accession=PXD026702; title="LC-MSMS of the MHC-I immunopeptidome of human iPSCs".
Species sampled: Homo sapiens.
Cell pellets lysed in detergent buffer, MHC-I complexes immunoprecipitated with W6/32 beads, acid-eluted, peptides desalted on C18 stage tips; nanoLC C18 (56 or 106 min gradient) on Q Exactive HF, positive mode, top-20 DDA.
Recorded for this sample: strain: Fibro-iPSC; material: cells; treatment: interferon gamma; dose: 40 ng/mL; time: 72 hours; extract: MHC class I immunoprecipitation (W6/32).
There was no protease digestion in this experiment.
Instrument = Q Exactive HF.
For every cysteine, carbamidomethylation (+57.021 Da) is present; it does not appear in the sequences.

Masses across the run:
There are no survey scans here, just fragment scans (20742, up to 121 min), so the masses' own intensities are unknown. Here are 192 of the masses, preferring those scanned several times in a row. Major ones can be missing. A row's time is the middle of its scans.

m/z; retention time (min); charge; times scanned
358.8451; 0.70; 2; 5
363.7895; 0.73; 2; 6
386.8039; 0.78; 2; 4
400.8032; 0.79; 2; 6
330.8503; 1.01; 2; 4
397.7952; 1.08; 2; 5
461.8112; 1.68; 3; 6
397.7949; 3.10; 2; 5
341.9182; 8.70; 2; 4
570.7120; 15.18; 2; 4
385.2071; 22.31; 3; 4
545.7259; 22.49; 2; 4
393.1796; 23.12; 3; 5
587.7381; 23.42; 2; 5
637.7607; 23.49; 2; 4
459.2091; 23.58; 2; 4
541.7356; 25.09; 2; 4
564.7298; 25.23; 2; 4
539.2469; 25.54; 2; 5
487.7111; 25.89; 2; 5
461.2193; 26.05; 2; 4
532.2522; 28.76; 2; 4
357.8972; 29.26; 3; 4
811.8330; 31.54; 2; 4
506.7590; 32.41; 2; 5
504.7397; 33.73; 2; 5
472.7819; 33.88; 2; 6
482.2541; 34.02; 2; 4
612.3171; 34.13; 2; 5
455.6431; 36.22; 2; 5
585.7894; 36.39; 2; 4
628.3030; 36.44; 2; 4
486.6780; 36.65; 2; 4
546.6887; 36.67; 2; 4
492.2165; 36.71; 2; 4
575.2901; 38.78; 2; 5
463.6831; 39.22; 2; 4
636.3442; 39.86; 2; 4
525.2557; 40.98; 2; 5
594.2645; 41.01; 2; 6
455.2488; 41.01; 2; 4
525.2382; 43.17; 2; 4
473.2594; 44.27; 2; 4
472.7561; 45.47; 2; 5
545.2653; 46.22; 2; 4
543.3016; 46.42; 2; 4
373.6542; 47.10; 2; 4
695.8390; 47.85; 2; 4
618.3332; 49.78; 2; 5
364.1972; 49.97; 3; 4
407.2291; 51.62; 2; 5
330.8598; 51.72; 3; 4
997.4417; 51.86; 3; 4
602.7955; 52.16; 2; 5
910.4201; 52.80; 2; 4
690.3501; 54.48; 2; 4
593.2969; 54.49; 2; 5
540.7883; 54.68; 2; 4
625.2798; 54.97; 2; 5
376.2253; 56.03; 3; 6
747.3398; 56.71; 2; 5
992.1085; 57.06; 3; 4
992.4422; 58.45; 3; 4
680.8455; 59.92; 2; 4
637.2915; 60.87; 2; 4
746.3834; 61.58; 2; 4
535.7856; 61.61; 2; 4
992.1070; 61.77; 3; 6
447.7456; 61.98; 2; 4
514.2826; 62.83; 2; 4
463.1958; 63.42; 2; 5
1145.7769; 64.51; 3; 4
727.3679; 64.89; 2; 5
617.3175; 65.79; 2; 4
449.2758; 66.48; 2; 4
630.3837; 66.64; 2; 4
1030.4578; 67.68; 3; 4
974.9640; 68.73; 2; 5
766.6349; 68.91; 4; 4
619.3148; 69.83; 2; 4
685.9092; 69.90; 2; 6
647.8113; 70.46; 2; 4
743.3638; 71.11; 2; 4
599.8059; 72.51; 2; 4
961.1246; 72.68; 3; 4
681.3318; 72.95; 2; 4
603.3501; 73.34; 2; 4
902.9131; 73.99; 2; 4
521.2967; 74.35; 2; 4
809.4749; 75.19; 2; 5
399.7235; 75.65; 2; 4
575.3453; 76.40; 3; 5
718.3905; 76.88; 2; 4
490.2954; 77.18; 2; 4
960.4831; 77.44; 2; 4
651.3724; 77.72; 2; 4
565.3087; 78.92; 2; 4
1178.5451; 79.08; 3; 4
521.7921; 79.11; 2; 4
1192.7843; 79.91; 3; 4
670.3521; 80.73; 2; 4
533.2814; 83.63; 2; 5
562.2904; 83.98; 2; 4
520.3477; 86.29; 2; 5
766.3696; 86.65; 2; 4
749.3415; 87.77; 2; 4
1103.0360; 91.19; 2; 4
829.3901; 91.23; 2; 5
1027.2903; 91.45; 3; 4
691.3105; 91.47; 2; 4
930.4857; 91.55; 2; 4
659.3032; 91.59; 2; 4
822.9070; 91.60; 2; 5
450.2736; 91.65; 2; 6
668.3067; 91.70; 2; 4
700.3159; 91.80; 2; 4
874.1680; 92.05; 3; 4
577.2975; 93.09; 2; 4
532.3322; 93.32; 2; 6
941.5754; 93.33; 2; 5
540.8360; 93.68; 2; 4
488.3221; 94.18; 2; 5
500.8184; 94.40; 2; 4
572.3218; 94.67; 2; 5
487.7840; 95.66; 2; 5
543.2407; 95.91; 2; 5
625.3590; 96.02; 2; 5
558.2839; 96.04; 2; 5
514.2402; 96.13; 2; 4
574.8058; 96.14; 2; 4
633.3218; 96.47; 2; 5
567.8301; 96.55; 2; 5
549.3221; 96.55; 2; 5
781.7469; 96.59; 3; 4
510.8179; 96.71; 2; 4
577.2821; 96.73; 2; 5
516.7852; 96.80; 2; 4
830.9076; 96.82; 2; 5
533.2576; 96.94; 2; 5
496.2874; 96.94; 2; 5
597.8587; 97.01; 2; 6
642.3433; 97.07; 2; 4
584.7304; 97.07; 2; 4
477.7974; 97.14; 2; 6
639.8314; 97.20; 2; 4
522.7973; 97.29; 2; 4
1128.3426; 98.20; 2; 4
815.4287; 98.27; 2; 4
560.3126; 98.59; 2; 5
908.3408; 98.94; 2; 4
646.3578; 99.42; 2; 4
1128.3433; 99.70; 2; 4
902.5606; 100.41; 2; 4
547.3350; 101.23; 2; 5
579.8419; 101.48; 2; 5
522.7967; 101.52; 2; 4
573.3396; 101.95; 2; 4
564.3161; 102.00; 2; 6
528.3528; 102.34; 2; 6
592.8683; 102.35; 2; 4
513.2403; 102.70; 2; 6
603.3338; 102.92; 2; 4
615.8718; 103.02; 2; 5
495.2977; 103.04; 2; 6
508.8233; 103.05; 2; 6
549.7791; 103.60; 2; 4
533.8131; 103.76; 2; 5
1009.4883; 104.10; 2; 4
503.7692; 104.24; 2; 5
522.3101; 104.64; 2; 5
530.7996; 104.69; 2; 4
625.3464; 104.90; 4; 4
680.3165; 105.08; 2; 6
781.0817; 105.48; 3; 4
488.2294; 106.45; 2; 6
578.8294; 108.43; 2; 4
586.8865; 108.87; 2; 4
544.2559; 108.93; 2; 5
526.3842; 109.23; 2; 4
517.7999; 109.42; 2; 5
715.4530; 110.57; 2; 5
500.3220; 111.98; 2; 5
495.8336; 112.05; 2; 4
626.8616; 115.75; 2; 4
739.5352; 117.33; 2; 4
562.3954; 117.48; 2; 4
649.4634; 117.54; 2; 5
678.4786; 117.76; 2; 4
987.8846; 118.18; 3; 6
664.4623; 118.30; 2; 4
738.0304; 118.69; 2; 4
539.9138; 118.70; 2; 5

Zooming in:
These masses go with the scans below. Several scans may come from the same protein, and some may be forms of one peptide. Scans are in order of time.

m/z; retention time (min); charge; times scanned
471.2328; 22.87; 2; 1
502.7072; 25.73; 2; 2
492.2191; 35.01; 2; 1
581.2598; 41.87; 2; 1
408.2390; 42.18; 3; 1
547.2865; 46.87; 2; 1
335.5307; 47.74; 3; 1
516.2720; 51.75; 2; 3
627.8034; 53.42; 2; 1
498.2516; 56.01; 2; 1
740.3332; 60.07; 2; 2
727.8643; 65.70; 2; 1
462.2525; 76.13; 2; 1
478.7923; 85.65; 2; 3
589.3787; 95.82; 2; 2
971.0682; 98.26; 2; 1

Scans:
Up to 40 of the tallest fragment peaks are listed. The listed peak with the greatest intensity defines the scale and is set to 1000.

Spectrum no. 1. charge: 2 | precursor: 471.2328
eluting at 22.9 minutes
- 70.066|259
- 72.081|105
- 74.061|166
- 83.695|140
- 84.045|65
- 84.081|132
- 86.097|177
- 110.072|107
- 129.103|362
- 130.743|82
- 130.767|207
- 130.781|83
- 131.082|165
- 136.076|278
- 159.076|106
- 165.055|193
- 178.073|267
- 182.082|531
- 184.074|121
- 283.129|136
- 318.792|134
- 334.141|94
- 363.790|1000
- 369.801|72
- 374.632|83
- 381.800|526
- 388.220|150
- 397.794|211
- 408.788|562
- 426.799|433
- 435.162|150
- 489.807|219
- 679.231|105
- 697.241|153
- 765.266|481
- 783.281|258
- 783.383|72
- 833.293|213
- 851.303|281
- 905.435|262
Annotation: 182.082 y1, 283.129 y2, 783.383 y7, 159.076 b2, 388.220 b4, 131.082 a2, 70.066 imm(P), 74.061 imm(T), 84.081 imm(K-NH3), 136.076 imm(Y)
Peptide call: SAKTPSSTY - confident, 99%
From: Transcription factor E2-alpha (TCF3, P15923)

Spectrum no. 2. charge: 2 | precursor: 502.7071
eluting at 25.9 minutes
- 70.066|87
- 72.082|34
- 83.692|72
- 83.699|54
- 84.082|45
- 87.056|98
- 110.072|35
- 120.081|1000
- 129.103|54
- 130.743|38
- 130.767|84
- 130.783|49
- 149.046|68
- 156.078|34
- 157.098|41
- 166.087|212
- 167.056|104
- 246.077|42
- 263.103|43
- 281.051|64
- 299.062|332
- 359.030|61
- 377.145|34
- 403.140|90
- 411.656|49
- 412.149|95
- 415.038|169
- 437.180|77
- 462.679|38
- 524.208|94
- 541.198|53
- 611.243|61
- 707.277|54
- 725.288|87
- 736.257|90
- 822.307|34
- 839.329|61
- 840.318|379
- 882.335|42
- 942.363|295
Annotation: 166.087 y1, 437.180 b4, 524.208 b5, 611.243 b6, 725.288 b7, 839.329 b8, 263.103 y2-NH3, 377.145 y3-NH3, 707.277 b7-H2O, 822.307 b8-NH3, 411.656 b8-NH3^2, 157.098 a2, 70.066 imm(P), 87.056 imm(N), 110.072 imm(H), 120.081 imm(F)
Peptide call: SPDHSSNNF - confident, 99%
From: Transcription factor E2-alpha (TCF3, P15923)

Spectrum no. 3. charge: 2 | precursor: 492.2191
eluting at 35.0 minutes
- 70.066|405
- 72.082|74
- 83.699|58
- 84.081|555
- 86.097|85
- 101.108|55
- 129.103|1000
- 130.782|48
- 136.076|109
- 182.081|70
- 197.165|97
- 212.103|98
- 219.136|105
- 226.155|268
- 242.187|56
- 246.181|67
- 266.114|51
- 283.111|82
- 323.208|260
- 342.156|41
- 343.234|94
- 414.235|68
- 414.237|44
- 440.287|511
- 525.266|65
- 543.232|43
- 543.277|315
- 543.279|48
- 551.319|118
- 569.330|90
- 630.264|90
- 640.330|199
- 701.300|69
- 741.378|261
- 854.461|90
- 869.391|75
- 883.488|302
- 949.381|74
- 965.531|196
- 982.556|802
Annotation: 342.156 y2, 543.232 y4, 630.264 y5, 701.300 y6, 869.391 y8, 212.103 b2, 266.114 b3-NH3, 70.066 imm(P)
Peptide call: NPAASSNHW - fairly confident, 90%
From: Dual specificity protein kinase TTK (TTK, P33981)
Probable co-eluting peptide: KIGDEPPKV/2 at m/z 491.78, with 242.187 b2, 246.181 y2, 343.234 y3, 414.235 b4, 440.287 y4, 543.277 b5, 569.330 y5, 640.330 b6, 741.378 y7, 854.461 y8

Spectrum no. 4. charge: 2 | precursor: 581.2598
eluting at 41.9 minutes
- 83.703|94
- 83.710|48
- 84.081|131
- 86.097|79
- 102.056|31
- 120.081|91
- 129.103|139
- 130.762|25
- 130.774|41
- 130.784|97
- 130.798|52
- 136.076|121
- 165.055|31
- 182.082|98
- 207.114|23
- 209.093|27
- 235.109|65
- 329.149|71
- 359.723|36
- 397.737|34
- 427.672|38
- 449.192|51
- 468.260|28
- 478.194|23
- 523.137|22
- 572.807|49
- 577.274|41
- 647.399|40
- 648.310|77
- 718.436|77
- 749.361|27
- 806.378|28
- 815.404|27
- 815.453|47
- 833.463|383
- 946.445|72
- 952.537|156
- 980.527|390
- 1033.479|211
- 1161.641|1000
Annotation: 577.274 y4, 648.310 y5, 749.361 y6, 806.378 y7, 209.093 b2-H2O, 102.056 a1
Peptide call: EPEGTATDRW - leaning, 80%
From: Peroxisomal targeting signal 1 receptor (PEX5, P50542), if the peptide is right
Probable co-eluting peptide: RKKAYADFY/2 at m/z 581.31, with 182.082 y1, 329.149 y2, 647.399 b5, 718.436 b6, 833.463 b7, 980.527 b8

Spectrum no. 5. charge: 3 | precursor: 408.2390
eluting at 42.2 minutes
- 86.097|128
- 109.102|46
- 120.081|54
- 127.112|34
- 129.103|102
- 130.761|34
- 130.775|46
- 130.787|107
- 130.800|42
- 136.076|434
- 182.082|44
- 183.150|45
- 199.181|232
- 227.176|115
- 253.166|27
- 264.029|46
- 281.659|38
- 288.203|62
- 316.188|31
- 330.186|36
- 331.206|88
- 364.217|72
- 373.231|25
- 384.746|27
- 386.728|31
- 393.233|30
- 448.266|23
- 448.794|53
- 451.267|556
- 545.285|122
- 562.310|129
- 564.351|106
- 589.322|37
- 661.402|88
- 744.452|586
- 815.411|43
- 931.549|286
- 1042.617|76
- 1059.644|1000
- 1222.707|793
Annotation: 182.082 y1, 451.267 y3, 564.351 y4, 661.402 y5, 331.206 y5^2, 931.549 y7, 1059.644 y8, 448.266 b3, 562.310 b4, 281.659 b4^2, 330.186 b5^2, 386.728 b6^2, 1042.617 y8-NH3, 545.285 b4-NH3, 1222.707 p, 199.181 int IL-CO, 227.176 int IL, 86.097 imm(L/I), 136.076 imm(Y)
Peptide call: YKRNPILRY - confident, 99%
From: Unconventional myosin-X (MYO10, Q9HD67)

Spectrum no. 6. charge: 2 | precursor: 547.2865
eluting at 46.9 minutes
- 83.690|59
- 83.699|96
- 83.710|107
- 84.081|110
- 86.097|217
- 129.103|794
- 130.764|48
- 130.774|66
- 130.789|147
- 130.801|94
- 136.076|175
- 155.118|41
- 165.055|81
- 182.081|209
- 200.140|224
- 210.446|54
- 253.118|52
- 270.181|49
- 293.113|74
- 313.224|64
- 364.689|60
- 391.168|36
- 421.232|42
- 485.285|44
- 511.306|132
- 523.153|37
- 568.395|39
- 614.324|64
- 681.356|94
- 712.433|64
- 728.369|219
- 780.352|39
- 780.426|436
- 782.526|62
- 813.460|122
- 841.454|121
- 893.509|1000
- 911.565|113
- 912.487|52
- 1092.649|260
Annotation: 182.081 y1, 253.118 y2, 485.285 b4, 614.324 b5, 728.369 b6, 364.689 b6^2, 841.454 b7, 421.232 b7^2, 912.487 b8, 813.460 a7, 86.097 imm(L/I), 136.076 imm(Y)
Peptide call: RSLQENIAY - confident, 98%
From: Antigen peptide transporter 1 (TAP1, Q03518)

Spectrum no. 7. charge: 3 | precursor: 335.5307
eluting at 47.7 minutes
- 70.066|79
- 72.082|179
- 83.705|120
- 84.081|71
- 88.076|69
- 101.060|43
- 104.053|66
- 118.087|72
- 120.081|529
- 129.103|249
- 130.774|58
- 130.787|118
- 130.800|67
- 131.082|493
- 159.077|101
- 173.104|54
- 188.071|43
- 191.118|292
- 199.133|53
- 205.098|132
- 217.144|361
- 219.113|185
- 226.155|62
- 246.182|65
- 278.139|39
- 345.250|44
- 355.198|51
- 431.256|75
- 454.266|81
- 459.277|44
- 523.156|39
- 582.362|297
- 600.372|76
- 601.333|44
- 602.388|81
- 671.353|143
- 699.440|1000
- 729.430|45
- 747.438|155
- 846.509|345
Annotation: 118.087 y1, 246.182 y2, 345.250 y3, 602.388 y5, 699.440 y6, 846.509 y7, 459.277 y8^2, 159.077 b2, 131.082 a2, 191.118 int AF-CO, 219.113 int AF, 226.155 int PK, 355.198 int PKE, 454.266 int PKEV, 582.362 int PKEVK, 70.066 imm(P), 72.082 imm(V), 84.081 imm(K-NH3), 120.081 imm(F)
Peptide call: SAFPKEVKV - confident, 99%
From: Brefeldin A-inhibited guanine nucleotide-exchange protein 3 (ARFGEF3, Q5TH69)

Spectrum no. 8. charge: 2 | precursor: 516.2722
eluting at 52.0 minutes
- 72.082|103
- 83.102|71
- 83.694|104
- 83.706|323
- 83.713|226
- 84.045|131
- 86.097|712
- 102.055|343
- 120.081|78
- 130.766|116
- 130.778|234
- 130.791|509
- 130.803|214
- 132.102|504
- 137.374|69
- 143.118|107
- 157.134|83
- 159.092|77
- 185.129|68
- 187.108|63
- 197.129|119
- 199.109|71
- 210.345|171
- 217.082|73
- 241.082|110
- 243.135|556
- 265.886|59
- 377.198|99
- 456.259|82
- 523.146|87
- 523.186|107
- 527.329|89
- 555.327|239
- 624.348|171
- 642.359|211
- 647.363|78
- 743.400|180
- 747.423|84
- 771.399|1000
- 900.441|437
Annotation: 132.102 y1, 185.129 b2, 456.259 b4, 555.327 b5, 642.359 b6, 771.399 b7, 900.441 b8, 243.135 y2-H2O, 624.348 b6-H2O, 377.198 b7-H2O^2, 157.134 a2, 527.329 a5, 187.108 int VS, 217.082 int SE, 72.082 imm(V), 84.045 imm(E-H2O), 86.097 imm(L/I), 102.055 imm(E)
Peptide call: ALRDVSEEL - fairly confident, 95%
From: Alpha-taxilin (TXLNA, P40222)

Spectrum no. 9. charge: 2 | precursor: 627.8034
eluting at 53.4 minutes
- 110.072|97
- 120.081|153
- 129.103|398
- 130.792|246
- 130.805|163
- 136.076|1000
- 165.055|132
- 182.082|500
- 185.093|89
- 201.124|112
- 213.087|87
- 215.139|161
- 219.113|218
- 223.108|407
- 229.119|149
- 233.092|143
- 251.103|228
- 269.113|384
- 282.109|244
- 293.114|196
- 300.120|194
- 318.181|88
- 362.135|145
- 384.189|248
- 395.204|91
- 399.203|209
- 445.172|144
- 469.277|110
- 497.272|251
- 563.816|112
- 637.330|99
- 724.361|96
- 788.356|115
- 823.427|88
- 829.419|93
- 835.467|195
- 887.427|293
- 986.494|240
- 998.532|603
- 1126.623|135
Annotation: 182.082 y1, 269.113 y2, 251.103 b2, 788.356 b7, 887.427 b8, 986.494 b9, 233.092 b2-H2O, 362.135 b3-H2O, 223.108 a2, 395.204 int ASHV, 110.072 imm(H), 136.076 imm(Y)
Peptide call: YSELASHVVSY - confident, 99%
From: Collagen alpha-1(XVII) chain (COL17A1, Q9UMD9)

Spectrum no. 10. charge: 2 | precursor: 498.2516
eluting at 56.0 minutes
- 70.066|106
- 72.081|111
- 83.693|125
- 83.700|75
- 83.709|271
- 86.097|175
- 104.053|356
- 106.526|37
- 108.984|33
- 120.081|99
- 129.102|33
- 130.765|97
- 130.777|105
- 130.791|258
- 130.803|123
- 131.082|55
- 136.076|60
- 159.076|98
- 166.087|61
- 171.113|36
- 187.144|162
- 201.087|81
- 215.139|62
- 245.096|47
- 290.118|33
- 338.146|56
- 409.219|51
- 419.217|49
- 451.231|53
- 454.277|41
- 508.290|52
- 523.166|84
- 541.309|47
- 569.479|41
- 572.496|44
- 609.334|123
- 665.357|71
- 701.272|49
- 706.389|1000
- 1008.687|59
Annotation: 166.087 y1, 409.219 y3, 508.290 y4, 609.334 y5, 706.389 y6, 419.217 y7^2, 159.076 b2, 290.118 b3, 131.082 a2, 454.277 int PTVR, 541.309 int PTVRS, 70.066 imm(P), 72.081 imm(V), 104.053 imm(M), 120.081 imm(F)
Peptide call: SAMPTVRSF - confident, 99%
From: Antigen peptide transporter 1 (TAP1, Q03518)

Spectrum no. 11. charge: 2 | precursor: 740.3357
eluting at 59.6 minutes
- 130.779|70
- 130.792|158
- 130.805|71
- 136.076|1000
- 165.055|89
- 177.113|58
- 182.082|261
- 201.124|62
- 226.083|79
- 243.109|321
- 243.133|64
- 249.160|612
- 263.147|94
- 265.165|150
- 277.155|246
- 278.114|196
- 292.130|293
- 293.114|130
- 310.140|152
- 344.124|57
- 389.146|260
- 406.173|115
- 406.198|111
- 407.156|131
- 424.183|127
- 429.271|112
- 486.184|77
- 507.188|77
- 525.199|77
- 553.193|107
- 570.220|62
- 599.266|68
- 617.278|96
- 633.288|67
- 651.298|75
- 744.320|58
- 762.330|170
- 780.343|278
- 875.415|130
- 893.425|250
Annotation: 182.082 y1, 310.140 y2, 424.183 y3, 277.155 b2, 406.198 b3, 780.343 b7, 893.425 b8, 292.130 y2-H2O, 293.114 y2-NH3, 406.173 y3-H2O, 407.156 y3-NH3, 570.220 y4-NH3, 762.330 b7-H2O, 875.415 b8-H2O, 249.160 a2, 243.109 int NQ, 243.133 int LE, 278.114 int YN, 136.076 imm(Y)
Peptide call: YLESSEALYNQY - confident, 98%
From: KIF-binding protein (KIFBP, Q96EK5)

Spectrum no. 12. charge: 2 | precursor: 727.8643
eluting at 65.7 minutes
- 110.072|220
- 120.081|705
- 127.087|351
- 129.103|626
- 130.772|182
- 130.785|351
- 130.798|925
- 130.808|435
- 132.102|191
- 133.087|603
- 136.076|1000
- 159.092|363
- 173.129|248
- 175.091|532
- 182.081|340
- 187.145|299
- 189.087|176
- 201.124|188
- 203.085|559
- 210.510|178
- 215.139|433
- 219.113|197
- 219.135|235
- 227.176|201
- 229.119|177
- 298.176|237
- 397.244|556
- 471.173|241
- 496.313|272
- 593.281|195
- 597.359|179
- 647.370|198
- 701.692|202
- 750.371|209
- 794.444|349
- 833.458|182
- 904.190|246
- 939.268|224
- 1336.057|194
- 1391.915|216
Annotation: 132.102 y1, 219.135 y2, 647.370 y6, 794.444 y7, 203.085 b2, 201.124 y2-H2O, 175.091 a2, 120.081 imm(F)
Peptide call: AMIDTEFAKQTSL - fairly confident, 90%
From: TGF-beta-activated kinase 1 and MAP3K7-binding protein 1 (TAB1, Q15750)

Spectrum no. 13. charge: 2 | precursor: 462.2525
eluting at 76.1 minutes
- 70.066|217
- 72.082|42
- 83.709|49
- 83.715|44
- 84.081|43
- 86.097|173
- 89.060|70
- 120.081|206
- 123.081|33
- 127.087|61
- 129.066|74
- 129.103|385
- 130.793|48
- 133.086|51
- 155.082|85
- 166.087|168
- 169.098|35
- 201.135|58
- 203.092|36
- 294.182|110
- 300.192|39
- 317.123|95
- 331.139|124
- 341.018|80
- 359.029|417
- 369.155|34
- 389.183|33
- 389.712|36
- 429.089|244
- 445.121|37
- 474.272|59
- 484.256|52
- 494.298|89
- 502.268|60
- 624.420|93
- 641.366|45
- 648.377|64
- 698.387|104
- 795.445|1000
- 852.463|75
Annotation: 166.087 y1, 294.182 y2, 494.298 y4, 641.366 y5, 698.387 y6, 795.445 y7, 852.463 y8, 129.066 b2, 389.712 y7-NH3^2, 127.087 int GP-CO, 155.082 int GP, 389.183 int PGFS, 502.268 int PGFSL, 70.066 imm(P), 84.081 imm(K-NH3), 86.097 imm(L/I), 120.081 imm(F)
Peptide call: AGPGFSLKF - confident, 99%
From: Cyclin-dependent kinase 11A (CDK11A, Q9UQ88) (or a close relative)

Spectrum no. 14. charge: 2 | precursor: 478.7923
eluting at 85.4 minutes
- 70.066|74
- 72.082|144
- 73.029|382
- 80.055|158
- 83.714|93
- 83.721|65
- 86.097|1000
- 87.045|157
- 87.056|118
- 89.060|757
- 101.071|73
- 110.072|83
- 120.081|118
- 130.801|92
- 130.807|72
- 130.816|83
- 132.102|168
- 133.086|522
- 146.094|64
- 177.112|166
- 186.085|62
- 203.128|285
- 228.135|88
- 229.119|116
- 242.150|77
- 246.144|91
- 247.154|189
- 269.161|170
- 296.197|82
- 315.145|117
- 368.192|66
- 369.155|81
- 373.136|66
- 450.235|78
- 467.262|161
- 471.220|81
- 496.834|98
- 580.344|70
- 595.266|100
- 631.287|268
Annotation: 132.102 y1, 246.144 y2, 228.135 y2-H2O, 229.119 y2-NH3, 368.192 b4-H2O, 467.262 b5-H2O, 580.344 b6-H2O, 101.071 a1, 72.082 imm(V), 86.097 imm(L/I), 87.056 imm(N)
Peptide call: QAVSVILNL - tentative, 60%
From: Transcription factor E2-alpha (TCF3, P15923), if the peptide is right

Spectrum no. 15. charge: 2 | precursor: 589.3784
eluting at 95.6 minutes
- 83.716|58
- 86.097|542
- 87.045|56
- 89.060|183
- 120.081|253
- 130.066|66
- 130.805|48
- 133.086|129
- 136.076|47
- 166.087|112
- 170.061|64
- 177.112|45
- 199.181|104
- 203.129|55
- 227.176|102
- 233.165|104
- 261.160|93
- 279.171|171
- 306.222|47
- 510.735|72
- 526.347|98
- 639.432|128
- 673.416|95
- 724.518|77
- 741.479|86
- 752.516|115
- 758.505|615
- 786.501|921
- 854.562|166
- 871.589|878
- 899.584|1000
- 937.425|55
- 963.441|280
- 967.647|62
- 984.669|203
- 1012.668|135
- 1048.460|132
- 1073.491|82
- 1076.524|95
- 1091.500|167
Annotation: 166.087 y1, 279.171 y2, 526.347 b4, 673.416 b5, 786.501 b6, 899.584 b7, 1012.668 b8, 261.160 y2-H2O, 758.505 a6, 871.589 a7, 984.669 a8, 199.181 int IL-CO, 227.176 int IL, 86.097 imm(L/I), 120.081 imm(F)
Peptide call: RKQIFILLF - confident, 99%
From: Exportin-2 (CSE1L, P55060)

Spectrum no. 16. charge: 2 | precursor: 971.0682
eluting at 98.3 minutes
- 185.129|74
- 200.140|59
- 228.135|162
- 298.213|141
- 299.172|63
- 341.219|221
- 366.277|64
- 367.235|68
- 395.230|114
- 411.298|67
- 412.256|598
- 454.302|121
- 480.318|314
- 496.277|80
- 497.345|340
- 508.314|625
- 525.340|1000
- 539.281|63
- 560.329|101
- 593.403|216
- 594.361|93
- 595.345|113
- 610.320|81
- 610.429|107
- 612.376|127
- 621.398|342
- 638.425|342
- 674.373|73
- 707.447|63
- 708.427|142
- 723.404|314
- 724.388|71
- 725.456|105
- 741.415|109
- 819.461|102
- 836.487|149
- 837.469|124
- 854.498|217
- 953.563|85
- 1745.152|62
Annotation: no assignments
Peptide call: unassigned

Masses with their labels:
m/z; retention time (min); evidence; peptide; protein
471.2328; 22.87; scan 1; SAKTPSSTY; TCF3
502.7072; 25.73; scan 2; SPDHSSNNF; TCF3
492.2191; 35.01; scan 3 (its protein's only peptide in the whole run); NPAASSNHW; TTK (rests on one peptide)
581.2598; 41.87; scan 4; EPEGTATDRW (uncertain); PEX5, if the peptide is right
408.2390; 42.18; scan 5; YKRNPILRY; MYO10
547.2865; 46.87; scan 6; RSLQENIAY; TAP1
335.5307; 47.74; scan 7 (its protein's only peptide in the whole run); SAFPKEVKV; ARFGEF3 (rests on one peptide)
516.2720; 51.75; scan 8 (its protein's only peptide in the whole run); ALRDVSEEL; TXLNA (rests on one peptide)
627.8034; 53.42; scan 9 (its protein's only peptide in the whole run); YSELASHVVSY; COL17A1 (rests on one peptide)
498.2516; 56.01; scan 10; SAMPTVRSF; TAP1
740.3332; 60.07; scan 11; YLESSEALYNQY; KIFBP
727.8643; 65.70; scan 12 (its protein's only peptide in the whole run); AMIDTEFAKQTSL; TAB1 (rests on one peptide)
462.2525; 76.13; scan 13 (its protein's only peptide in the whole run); AGPGFSLKF; CDK11A (or a close relative) (rests on one peptide)
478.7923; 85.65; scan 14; QAVSVILNL (uncertain); TCF3, if the peptide is right
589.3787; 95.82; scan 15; RKQIFILLF; CSE1L
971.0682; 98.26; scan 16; unassigned; -

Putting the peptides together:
- Scans 1 and 2: 2 peptides of Transcription factor E2-alpha (TCF3, P15923). These scans cover residues 202-210 and 341-349 of its 654 residues. Scan 14 may belong here too.
- Scans 6 and 10: 2 peptides of Antigen peptide transporter 1 (TAP1, Q03518). These scans cover residues 372-380 and 593-601 of its 748 residues.